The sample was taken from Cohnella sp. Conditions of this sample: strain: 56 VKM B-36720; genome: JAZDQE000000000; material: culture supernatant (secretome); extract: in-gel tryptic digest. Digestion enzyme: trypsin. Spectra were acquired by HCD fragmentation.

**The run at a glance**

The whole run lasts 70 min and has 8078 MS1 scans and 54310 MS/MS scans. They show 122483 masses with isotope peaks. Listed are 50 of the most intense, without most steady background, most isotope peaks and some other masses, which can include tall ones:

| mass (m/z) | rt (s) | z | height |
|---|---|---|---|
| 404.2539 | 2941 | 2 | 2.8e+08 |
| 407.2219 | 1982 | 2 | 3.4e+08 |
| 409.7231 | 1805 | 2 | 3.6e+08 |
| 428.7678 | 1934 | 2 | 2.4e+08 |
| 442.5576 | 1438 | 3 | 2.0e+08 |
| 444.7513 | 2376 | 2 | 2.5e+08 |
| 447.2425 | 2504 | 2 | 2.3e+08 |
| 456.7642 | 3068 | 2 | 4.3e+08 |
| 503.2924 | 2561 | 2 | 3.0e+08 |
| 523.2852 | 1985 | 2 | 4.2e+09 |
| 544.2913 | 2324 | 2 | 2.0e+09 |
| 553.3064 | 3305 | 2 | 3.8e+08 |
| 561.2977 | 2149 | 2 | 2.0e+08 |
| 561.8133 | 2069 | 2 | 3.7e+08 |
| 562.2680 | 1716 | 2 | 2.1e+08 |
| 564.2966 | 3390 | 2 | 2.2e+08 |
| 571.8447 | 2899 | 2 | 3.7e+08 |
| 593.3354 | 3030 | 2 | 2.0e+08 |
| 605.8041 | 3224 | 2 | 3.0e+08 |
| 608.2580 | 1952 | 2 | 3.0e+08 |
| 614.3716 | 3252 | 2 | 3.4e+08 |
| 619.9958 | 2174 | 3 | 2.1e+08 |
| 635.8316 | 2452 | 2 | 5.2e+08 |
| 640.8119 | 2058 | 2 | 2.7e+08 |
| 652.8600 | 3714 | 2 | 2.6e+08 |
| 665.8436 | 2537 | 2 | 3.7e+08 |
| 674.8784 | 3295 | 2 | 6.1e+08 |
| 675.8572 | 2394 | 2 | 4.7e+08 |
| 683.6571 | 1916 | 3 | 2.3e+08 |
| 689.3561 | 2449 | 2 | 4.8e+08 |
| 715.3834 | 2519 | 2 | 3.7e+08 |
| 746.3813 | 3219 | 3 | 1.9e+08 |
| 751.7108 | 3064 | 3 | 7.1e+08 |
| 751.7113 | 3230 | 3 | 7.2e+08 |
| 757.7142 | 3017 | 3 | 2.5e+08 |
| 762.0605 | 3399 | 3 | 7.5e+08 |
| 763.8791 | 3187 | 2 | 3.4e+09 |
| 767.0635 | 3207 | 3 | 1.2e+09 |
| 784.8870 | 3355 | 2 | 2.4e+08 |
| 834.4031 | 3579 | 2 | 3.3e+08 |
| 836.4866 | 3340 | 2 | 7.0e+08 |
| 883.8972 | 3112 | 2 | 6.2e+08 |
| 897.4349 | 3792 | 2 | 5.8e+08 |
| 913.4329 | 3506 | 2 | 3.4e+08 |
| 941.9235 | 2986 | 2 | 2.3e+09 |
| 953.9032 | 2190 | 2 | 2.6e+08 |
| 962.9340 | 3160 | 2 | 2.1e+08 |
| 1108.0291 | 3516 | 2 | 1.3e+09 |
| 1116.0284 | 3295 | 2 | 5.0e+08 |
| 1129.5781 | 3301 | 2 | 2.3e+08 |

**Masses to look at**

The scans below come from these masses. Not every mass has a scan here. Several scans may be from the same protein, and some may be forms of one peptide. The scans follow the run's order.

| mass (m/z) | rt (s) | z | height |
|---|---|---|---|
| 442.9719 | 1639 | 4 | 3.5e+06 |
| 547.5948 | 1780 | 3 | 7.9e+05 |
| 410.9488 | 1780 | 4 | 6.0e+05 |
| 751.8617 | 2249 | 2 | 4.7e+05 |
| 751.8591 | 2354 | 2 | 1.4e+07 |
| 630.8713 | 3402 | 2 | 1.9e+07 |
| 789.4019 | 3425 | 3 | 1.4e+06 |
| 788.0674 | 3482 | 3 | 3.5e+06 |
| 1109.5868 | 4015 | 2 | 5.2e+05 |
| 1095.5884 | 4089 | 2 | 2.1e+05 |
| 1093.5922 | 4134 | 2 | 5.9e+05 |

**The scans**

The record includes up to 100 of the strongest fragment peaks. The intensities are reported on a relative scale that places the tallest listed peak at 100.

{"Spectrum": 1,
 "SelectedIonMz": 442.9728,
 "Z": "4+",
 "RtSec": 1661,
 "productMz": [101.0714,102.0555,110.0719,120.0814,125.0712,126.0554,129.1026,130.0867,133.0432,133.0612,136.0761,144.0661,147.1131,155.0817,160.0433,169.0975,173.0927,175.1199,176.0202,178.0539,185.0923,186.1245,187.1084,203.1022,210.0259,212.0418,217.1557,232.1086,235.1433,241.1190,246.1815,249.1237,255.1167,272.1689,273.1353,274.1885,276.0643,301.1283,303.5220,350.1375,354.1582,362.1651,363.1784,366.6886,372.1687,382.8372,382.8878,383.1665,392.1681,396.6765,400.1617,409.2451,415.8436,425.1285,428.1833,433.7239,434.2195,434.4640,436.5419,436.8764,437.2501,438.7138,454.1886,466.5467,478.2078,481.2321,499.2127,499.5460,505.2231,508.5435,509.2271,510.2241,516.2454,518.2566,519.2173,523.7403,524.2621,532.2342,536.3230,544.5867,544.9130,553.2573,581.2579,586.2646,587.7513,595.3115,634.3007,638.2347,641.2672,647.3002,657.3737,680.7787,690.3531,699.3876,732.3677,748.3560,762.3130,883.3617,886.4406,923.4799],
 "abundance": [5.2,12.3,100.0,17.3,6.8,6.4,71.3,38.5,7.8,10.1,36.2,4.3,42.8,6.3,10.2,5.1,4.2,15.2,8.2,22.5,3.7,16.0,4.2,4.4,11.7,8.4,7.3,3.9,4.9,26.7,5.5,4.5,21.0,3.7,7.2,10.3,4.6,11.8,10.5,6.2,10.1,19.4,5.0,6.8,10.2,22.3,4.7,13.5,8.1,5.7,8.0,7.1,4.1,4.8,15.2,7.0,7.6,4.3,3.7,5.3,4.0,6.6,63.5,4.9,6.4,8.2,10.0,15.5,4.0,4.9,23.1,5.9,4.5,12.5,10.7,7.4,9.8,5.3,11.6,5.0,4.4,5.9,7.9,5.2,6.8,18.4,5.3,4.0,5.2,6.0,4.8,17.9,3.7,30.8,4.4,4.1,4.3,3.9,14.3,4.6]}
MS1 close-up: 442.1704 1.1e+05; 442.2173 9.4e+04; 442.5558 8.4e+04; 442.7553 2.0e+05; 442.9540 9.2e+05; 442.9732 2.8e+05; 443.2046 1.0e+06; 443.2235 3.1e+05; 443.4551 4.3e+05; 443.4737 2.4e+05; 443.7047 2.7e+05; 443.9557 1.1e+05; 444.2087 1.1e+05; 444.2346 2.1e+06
Peaks accounted for: 101.0714 [imm(Q)], 102.0555 [imm(E)], 110.0719 [imm(H)], 120.0814 [imm(F)], 175.1199 [y1], 274.1885 [y2], 433.7239 [b7-H2O 2+], 434.2195 [b7-NH3 2+], 438.7138 [precursor-NH3 4+], 516.2454 [b4-NH3], 518.2566 [y4], 553.2573 [y9-H2O 2+], 647.3002 [y5], 748.3560 [y6]
Proposed peptide: KFEQIHTHTEDEVR (probable)
Source protein: Acireductone dioxygenase (mtnD, A0ABT6TFK9, Cohnella hashimotonis)

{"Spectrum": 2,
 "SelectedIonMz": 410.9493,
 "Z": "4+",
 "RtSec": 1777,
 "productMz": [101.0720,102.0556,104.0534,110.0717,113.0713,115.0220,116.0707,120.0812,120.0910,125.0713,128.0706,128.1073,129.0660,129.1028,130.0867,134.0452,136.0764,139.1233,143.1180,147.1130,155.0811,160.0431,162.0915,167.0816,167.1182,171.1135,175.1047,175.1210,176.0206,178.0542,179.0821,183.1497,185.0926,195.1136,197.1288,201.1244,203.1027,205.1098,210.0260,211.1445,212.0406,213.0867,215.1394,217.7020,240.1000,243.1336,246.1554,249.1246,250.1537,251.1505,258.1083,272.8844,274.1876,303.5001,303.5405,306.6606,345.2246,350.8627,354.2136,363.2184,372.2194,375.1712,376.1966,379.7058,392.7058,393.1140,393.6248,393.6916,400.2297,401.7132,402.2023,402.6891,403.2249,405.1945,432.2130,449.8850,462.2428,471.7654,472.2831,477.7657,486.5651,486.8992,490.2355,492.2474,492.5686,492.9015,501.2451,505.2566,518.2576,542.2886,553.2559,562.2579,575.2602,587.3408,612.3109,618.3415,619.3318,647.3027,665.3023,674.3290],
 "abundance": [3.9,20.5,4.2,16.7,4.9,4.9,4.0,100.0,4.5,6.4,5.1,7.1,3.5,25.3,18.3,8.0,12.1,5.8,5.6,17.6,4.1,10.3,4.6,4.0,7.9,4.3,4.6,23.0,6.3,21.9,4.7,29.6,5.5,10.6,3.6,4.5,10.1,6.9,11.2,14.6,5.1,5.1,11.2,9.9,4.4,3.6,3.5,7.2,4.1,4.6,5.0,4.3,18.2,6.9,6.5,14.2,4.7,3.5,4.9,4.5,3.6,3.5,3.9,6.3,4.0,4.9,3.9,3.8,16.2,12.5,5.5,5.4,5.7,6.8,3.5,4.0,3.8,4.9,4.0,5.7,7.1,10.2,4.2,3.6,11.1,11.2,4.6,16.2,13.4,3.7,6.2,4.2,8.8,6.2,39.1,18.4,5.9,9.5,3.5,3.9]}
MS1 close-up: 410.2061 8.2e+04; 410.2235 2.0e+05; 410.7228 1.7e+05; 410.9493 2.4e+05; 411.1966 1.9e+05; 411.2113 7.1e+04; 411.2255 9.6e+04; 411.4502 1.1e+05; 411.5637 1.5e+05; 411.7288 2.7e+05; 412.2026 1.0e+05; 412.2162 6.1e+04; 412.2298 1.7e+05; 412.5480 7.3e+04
Against scan 1, this peptide measures about 128.09 Da lighter. Shared peaks include scan 1's y1, y2 and y5.
Peaks accounted for: 102.0556 [imm(E)], 110.0717 [imm(H)], 120.0812 [imm(F)], 175.1210 [y1], 249.1246 [a2], 274.1876 [y2], 375.1712 [b9 3+], 403.2249 [y3], 518.2576 [b4], 553.2559 [b9-H2O 2+], 562.2579 [b9 2+], 647.3027 [y5], 674.3290 [y11-NH3 2+]
Proposed peptide: FEQIHTHTEDEVR (secure)
Source protein: Acireductone dioxygenase (mtnD, A0ABT6TFK9, Cohnella hashimotonis)

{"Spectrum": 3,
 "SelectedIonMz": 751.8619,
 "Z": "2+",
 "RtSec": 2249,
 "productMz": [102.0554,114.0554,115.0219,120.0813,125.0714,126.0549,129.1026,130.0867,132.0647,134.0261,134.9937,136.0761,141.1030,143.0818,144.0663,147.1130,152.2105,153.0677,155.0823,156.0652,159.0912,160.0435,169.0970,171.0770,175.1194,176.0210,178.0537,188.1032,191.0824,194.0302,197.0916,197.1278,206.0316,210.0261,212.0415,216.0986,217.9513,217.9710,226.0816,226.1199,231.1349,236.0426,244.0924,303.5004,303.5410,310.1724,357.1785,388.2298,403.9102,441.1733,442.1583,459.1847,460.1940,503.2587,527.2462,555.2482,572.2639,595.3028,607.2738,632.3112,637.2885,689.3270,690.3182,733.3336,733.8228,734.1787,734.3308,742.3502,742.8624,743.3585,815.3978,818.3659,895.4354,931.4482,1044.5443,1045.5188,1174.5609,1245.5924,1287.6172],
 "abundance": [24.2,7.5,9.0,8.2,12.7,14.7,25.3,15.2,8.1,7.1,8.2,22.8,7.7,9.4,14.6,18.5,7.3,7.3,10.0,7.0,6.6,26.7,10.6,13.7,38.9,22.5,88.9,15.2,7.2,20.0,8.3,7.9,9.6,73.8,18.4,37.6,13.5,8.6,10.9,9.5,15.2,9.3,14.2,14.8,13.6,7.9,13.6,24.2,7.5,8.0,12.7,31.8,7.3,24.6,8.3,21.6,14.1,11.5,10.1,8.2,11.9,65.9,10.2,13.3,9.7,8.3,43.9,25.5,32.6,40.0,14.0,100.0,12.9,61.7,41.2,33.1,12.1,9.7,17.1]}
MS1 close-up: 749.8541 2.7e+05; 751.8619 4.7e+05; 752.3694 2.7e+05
Peaks accounted for: 102.0554 [imm(E)], 175.1194 [y1], 188.1032 [a2], 216.0986 [b2], 357.1785 [internal-NEL], 388.2298 [y3], 441.1733 [b4-H2O], 442.1583 [b4-NH3], 459.1847 [b4], 503.2587 [y4], 555.2482 [b5-NH3], 572.2639 [b5], 632.3112 [y5], 689.3270 [y6], 742.8624 [precursor-H2O 2+], 743.3585 [precursor-NH3 2+], 818.3659 [y7], 931.4482 [y8], 1044.5443 [y9], 1287.6172 [y11]
Proposed peptide: NTNELIEGEDNVR (secure)
Source protein: Acireductone dioxygenase (mtnD, A0ABT6TFK9, Cohnella hashimotonis)

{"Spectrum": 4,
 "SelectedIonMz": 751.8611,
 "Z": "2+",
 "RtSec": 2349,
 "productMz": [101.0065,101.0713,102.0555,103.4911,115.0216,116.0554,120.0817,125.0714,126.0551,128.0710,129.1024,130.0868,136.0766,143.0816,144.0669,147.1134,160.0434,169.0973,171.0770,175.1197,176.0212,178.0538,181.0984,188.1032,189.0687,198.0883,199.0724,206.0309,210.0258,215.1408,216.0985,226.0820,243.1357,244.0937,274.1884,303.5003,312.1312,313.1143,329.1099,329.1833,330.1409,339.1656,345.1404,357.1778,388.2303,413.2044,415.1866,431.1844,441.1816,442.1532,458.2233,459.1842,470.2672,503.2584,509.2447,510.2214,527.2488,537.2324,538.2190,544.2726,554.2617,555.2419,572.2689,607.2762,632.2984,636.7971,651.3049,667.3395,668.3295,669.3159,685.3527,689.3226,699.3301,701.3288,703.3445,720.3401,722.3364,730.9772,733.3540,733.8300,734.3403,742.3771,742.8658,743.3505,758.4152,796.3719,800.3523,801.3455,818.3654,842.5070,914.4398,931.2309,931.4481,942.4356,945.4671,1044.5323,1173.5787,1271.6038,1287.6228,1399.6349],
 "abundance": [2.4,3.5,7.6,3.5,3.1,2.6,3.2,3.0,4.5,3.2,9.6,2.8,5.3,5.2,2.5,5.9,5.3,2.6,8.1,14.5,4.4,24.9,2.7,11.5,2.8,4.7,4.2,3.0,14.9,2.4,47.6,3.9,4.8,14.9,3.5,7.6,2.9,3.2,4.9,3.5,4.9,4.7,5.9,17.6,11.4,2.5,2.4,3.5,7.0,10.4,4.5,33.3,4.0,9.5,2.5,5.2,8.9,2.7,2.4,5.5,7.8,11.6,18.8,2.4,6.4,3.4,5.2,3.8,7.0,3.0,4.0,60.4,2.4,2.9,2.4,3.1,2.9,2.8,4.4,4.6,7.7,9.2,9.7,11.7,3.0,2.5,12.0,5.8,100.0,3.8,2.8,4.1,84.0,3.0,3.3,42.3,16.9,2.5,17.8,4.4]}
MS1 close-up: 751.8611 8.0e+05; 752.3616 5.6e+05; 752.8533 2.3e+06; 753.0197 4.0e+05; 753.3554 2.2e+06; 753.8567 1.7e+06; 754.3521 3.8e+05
The same precursor as scan 3, but 2 min later. Recurring here: scan 3's y3, y4, y5, y6, y7, y8, y9 and y11.
Peaks accounted for: 102.0555 [imm(E)], 175.1197 [y1], 188.1032 [a2], 198.0883 [b2-H2O], 199.0724 [b2-NH3], 215.1408 [internal-EL-CO], 216.0985 [b2], 226.0820 [internal-NE-H2O], 243.1357 [internal-EL], 244.0937 [internal-NE], 274.1884 [y2], 312.1312 [b3-H2O], 313.1143 [b3-NH3], 330.1409 [b3], 339.1656 [internal-NEL-H2O], 345.1404 [internal-TNE], 357.1778 [internal-NEL], 388.2303 [y3], 442.1532 [b4-NH3], 458.2233 [internal-TNEL], 459.1842 [b4], 503.2584 [y4], 544.2726 [a5], 554.2617 [b5-H2O], 555.2419 [b5-NH3], 572.2689 [b5], 632.2984 [y5], 667.3395 [b6-H2O], 668.3295 [b6-NH3], 685.3527 [b6], 689.3226 [y6], 743.3505 [precursor-NH3 2+], 800.3523 [y7-H2O], 801.3455 [y7-NH3], 818.3654 [y7], 931.4481 [y8], 1044.5323 [y9], 1173.5787 [y10], 1287.6228 [y11]
Proposed peptide: NTNELIEGEDNVR (secure)
Source protein: Acireductone dioxygenase (mtnD, A0ABT6TFK9, Cohnella hashimotonis)

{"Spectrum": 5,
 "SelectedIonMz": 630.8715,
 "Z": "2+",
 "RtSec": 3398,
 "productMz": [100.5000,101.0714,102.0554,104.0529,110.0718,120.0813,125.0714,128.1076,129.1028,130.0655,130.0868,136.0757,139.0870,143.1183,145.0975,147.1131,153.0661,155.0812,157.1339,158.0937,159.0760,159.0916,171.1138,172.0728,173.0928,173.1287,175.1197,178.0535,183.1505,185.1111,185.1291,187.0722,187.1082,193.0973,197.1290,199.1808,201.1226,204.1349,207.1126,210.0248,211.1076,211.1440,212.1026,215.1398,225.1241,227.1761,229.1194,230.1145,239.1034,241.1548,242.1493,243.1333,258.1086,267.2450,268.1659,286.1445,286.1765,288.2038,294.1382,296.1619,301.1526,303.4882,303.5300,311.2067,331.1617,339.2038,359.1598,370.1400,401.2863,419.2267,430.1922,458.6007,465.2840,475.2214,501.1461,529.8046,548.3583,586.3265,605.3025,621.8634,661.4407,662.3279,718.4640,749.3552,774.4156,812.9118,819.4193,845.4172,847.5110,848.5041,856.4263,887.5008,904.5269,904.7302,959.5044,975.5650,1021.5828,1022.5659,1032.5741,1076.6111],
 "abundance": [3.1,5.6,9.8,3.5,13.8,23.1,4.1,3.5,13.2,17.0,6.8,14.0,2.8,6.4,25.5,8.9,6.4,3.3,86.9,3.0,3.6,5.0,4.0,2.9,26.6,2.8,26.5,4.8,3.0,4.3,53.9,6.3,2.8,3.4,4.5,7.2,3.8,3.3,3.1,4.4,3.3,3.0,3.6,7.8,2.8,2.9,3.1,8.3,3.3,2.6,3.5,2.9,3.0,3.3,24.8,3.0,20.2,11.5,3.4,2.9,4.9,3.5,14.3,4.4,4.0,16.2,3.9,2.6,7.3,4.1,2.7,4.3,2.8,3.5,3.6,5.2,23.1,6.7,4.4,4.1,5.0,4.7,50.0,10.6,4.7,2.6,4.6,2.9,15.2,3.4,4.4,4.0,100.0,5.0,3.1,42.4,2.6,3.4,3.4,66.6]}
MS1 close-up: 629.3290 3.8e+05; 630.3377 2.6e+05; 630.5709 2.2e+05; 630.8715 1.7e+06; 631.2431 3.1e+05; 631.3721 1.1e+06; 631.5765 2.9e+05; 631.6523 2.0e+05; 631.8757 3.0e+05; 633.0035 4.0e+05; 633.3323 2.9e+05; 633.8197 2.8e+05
Peaks accounted for: 102.0554 [imm(E)], 120.0813 [imm(F)], 143.1183 [internal-GI-CO], 145.0975 [internal-TA-CO], 155.0812 [internal-TA-H2O], 157.1339 [a2], 158.0937 [y1-NH3], 159.0760 [internal-GE-CO], 171.1138 [internal-GI], 173.0928 [internal-TA], 175.1197 [y1], 185.1291 [b2], 187.0722 [internal-GE], 197.1290 [internal-IT-H2O], 199.1808 [internal-II-CO], 212.1026 [internal-TAG-H2O], 215.1398 [internal-IT], 227.1761 [internal-II], 230.1145 [internal-TAG], 258.1086 [internal-AGE], 268.1659 [b3-H2O], 286.1765 [b3], 288.2038 [y2], 339.2038 [b4-H2O], 359.1598 [internal-TAGE], 401.2863 [y3], 529.8046 [y10-H2O 2+], 548.3583 [y4], 621.8634 [precursor-H2O 2+], 661.4407 [y5], 718.4640 [y6], 847.5110 [y7], 887.5008 [y8-NH3], 904.5269 [y8], 975.5650 [y9], 1076.6111 [y10]
Proposed peptide: AITAGEGIFIIR (secure)
Source protein: Acireductone dioxygenase (mtnD, A0ABT6TFK9, Cohnella hashimotonis)

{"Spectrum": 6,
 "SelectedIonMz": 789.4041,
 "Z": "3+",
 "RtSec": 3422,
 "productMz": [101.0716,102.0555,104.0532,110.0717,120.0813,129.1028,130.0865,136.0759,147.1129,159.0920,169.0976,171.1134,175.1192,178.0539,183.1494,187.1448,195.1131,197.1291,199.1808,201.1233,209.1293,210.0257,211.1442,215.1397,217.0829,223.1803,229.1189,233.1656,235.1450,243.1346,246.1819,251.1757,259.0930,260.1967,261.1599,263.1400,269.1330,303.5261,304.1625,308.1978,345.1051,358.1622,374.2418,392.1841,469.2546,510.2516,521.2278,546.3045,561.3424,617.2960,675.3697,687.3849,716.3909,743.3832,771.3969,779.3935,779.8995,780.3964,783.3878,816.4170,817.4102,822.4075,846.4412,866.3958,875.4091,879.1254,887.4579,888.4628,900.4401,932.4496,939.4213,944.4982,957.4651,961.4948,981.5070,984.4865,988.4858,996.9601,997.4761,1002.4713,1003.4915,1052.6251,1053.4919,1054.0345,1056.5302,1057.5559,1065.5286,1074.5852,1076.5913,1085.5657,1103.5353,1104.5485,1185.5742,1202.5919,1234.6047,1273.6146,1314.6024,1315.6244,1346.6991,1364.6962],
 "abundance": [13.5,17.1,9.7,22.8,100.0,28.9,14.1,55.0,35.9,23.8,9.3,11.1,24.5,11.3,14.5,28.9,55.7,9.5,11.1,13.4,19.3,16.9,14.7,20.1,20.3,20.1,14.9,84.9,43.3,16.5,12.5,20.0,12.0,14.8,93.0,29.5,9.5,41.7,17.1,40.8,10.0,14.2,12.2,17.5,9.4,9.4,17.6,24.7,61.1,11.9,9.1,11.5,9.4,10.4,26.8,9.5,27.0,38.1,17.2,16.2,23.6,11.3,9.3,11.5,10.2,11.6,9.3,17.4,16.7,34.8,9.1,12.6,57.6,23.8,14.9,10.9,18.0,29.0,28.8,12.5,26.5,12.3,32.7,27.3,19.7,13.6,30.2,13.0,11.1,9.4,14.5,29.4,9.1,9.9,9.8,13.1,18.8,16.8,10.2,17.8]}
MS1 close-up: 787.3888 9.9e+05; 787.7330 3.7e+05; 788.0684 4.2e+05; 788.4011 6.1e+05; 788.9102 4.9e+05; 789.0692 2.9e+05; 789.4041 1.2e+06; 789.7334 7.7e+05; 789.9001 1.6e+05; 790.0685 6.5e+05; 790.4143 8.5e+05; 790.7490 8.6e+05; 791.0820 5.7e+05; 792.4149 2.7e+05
Peaks accounted for: 102.0555 [imm(E)], 110.0717 [imm(H)], 120.0813 [imm(F)], 129.1028 [y1-H2O], 130.0865 [y1-NH3], 136.0759 [imm(Y)], 147.1129 [y1], 159.0920 [imm(W)], 197.1291 [y3 2+], 233.1656 [a2], 246.1819 [y2], 261.1599 [b2], 374.2418 [b3], 561.3424 [y5], 779.8995 [y13-H2O 2+], 780.3964 [y13-H2O 2+ iso1], 783.3878 [precursor-H2O 3+], 817.4102 [y14 2+], 932.4496 [y16 2+], 996.9601 [y17 2+], 1053.4919 [y18 2+], 1065.5286 [y9], 1185.5742 [y10-NH3], 1202.5919 [y10], 1273.6146 [y11]
Proposed peptide: LFIETEGW(+3.99)IAHPYEDPAFVK (probable)
Source protein: Acireductone dioxygenase (mtnD, A0ABT6TFK9, Cohnella hashimotonis)

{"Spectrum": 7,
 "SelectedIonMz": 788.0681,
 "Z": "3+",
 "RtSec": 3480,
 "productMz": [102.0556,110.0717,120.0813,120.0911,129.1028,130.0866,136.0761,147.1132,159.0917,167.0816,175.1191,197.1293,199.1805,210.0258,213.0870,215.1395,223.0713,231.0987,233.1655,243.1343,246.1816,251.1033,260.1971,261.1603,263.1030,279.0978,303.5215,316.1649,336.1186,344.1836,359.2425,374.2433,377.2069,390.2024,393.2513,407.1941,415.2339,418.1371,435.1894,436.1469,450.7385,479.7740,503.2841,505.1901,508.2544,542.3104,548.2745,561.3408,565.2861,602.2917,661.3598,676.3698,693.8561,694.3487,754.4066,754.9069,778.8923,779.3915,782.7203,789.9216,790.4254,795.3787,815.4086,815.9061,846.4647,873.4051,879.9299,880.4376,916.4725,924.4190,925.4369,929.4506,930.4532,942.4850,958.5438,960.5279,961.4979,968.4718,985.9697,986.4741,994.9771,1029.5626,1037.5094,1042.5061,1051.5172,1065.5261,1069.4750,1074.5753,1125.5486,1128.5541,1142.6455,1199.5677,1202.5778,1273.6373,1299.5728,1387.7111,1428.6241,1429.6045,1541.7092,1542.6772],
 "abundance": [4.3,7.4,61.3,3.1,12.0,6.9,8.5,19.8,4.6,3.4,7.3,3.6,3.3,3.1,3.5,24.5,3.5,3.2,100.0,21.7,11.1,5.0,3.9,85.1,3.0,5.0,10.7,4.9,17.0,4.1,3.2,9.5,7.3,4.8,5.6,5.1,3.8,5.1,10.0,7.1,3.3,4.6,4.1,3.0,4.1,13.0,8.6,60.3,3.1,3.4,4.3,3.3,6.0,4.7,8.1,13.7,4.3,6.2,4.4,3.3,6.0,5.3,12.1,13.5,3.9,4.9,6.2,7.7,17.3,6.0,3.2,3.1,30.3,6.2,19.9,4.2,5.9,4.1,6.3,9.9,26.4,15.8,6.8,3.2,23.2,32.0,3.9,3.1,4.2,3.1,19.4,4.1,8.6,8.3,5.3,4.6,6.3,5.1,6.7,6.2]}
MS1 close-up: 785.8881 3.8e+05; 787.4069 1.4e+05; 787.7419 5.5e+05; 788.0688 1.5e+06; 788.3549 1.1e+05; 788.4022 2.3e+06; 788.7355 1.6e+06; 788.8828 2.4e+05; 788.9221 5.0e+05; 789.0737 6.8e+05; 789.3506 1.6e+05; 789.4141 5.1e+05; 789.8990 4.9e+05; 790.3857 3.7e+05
Relative to scan 6, the neutral mass is about 4.01 Da lighter. Recurring here: scan 6's b2, b3, y1, y2, y3 2+, y5, y9 and y10. Moved by the same mass, divided by the ion's charge: that scan's y14 2+ to 815.4086, y16 2+ to 930.4532, y17 2+ to 994.9771.
Peaks accounted for: 102.0556 [imm(E)], 110.0717 [imm(H)], 120.0813 [imm(F)], 129.1028 [y1-H2O], 130.0866 [y1-NH3], 136.0761 [imm(Y)], 147.1132 [y1], 159.0917 [imm(W)], 197.1293 [y3 2+], 213.0870 [internal-DP], 215.1395 [internal-IE-CO], 231.0987 [internal-ET], 233.1655 [a2], 243.1343 [internal-IE], 246.1816 [y2], 261.1603 [b2], 316.1649 [internal-PAF], 344.1836 [internal-IET], 374.2433 [b3], 390.2024 [internal-FIE], 393.2513 [y3], 415.2339 [internal-PAFV], 503.2841 [b4], 505.1901 [internal-PYED], 561.3408 [y5], 676.3698 [y6], 693.8561 [y12 2+], 779.3915 [b13 2+], 815.4086 [y14 2+], 815.9061 [y14 2+ iso1], 879.9299 [y15 2+], 880.4376 [y15 2+ iso1], 930.4532 [y16 2+], 968.4718 [y8], 985.9697 [y17-H2O 2+], 986.4741 [y17-H2O 2+ iso1], 994.9771 [y17 2+], 1042.5061 [y18-H2O 2+], 1051.5172 [y18 2+], 1065.5261 [y9], 1202.5778 [y10]
Proposed peptide: LFIETEGWIAHPYEDPAFVK (secure)
Source protein: Acireductone dioxygenase (mtnD, A0ABT6TFK9, Cohnella hashimotonis)

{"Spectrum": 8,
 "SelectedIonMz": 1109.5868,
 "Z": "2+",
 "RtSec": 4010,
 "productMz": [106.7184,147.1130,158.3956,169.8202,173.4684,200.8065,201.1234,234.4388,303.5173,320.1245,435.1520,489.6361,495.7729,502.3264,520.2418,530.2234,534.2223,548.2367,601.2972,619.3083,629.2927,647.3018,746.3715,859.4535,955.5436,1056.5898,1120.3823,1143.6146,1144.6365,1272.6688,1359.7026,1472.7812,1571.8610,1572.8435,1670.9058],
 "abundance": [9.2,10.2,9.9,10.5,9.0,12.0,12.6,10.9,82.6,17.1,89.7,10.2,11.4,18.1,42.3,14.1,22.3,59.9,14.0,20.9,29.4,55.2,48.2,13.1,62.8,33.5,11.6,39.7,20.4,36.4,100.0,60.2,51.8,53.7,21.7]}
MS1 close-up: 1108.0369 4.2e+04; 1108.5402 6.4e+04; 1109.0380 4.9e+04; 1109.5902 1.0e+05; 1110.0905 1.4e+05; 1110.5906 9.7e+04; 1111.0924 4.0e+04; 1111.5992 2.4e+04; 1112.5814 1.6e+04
Peaks accounted for: 147.1130 [y1], 201.1234 [internal-LS], 320.1245 [b2], 435.1520 [b3], 502.3264 [y4], 520.2418 [a4], 530.2234 [b4-H2O], 548.2367 [b4], 619.3083 [a5], 629.2927 [b5-H2O], 647.3018 [b5], 746.3715 [b6], 859.4535 [b7], 955.5436 [y8], 1056.5898 [y9], 1143.6146 [y10], 1272.6688 [y11], 1359.7026 [y12], 1472.7812 [y13], 1571.8610 [y14], 1670.9058 [y15]
Proposed peptide: TW(+31.99)DIVVLSESTPNIEELLK (probable)
Source protein: Acireductone dioxygenase (mtnD, A0ABT6TFK9, Cohnella hashimotonis)

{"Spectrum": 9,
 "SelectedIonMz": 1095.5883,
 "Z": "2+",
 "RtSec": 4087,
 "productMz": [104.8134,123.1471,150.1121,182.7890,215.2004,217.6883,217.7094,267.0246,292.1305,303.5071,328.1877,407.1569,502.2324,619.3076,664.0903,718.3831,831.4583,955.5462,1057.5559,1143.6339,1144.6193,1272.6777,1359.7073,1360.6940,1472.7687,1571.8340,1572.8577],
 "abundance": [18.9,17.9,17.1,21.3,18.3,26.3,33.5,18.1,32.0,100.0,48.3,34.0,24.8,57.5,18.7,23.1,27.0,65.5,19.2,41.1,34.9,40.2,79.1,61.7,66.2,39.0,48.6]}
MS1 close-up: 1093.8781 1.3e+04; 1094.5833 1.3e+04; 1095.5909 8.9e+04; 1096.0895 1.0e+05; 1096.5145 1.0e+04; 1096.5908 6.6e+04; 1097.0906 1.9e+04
Peaks accounted for: 292.1305 [b2], 328.1877 [internal-DIV], 407.1569 [b3], 502.2324 [b4-H2O], 619.3076 [b5], 718.3831 [b6], 831.4583 [b7], 955.5462 [y8], 1143.6339 [y10], 1272.6777 [y11], 1359.7073 [y12], 1472.7687 [y13], 1571.8340 [y14]
Proposed peptide: TW(+3.99)DIVVLSESTPNIEELLK (uncertain)
Source protein: Acireductone dioxygenase (mtnD, A0ABT6TFK9, Cohnella hashimotonis), if the peptide is right

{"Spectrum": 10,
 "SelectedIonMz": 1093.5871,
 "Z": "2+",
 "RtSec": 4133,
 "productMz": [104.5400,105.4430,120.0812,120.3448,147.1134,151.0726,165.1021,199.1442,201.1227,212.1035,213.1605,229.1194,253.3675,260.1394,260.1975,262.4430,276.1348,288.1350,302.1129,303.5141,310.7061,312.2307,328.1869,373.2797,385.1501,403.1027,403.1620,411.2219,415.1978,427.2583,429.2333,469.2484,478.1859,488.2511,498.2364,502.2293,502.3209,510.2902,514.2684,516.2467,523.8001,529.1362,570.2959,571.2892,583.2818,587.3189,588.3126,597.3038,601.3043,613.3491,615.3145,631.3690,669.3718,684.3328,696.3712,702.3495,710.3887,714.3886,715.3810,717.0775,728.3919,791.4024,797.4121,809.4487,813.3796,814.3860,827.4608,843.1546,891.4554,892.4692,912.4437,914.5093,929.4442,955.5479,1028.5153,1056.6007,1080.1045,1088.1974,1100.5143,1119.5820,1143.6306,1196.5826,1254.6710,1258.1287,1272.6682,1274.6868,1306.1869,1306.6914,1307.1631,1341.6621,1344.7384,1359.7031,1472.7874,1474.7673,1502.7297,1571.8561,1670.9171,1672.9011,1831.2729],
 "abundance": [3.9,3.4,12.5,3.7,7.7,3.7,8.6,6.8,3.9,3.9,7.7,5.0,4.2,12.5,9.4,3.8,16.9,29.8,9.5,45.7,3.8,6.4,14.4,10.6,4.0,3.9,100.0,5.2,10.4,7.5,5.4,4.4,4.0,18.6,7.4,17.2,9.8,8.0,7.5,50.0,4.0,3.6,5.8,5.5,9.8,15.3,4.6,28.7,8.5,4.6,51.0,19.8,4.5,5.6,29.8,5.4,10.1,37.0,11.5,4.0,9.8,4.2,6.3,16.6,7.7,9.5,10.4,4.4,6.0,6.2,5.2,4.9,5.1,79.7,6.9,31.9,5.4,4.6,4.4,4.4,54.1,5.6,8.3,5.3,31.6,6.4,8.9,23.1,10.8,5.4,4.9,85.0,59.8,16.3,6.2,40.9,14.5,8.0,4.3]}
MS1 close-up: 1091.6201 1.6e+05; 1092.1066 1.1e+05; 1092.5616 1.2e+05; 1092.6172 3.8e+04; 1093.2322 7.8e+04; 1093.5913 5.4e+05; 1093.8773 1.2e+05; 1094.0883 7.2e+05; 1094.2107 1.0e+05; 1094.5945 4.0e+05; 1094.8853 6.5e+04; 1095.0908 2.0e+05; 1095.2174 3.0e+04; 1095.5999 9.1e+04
Relative to scan 8, the neutral mass is about 32.00 Da lighter. The peaks in common include that scan's y8, y9, y10, y11, y12, y13, y14 and y15. Moved by the same mass: that scan's b3 to 403.1620, b4 to 516.2467, b5 to 615.3145, b6 to 714.3886, b7 to 827.4608.
Peaks accounted for: 147.1134 [y1], 199.1442 [internal-VV], 201.1227 [internal-LS], 212.1035 [internal-PN], 213.1605 [internal-IV], 229.1194 [internal-DI], 260.1394 [a2], 260.1975 [y2], 288.1350 [b2], 302.1129 [internal-WD], 312.2307 [internal-IVV], 328.1869 [internal-DIV], 373.2797 [y3], 385.1501 [b3-H2O], 403.1620 [b3], 415.1978 [internal-WDI], 427.2583 [internal-DIVV], 429.2333 [internal-VLSE], 488.2511 [a4], 498.2364 [b4-H2O], 502.3209 [y4], 514.2684 [internal-WDIV], 516.2467 [b4], 587.3189 [a5], 597.3038 [b5-H2O], 613.3491 [y5-H2O], 615.3145 [b5], 631.3690 [y5], 696.3712 [b6-H2O], 714.3886 [b6], 728.3919 [y13-NH3 2+], 809.4487 [b7-H2O], 827.4608 [b7], 914.5093 [b8], 955.5479 [y8], 1056.6007 [y9], 1143.6306 [y10], 1254.6710 [y11-H2O], 1272.6682 [y11], 1359.7031 [y12], 1472.7874 [y13], 1571.8561 [y14], 1670.9171 [y15]
Proposed peptide: TWDIVVLSESTPNIEELLK (secure)
Source protein: Acireductone dioxygenase (mtnD, A0ABT6TFK9, Cohnella hashimotonis)

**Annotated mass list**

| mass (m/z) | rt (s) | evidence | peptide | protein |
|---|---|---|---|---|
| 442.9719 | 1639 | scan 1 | KFEQIHTHTEDEVR | mtnD |
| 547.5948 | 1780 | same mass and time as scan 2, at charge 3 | FEQIHTHTEDEVR | mtnD |
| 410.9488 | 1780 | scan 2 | FEQIHTHTEDEVR | mtnD |
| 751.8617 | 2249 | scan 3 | NTNELIEGEDNVR | mtnD |
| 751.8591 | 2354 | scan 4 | NTNELIEGEDNVR | mtnD |
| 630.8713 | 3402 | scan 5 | AITAGEGIFIIR | mtnD |
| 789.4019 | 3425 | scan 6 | LFIETEGW(+3.99)IAHPYEDPAFVK | mtnD |
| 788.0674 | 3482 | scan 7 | LFIETEGWIAHPYEDPAFVK | mtnD |
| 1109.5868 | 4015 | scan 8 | TW(+31.99)DIVVLSESTPNIEELLK | mtnD |
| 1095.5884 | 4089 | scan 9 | TW(+3.99)DIVVLSESTPNIEELLK (only a guess) | mtnD, if the peptide is right |
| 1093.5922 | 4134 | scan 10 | TWDIVVLSESTPNIEELLK | mtnD |

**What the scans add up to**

- Scans 1, 2, 3, 4, 5, 6, 7, 8 and 10: 6 peptides of Acireductone dioxygenase (mtnD, A0ABT6TFK9, Cohnella hashimotonis). These scans cover residues 8-20, 75-119 and 160-179 of its 179 residues. Scan 9 may belong here too.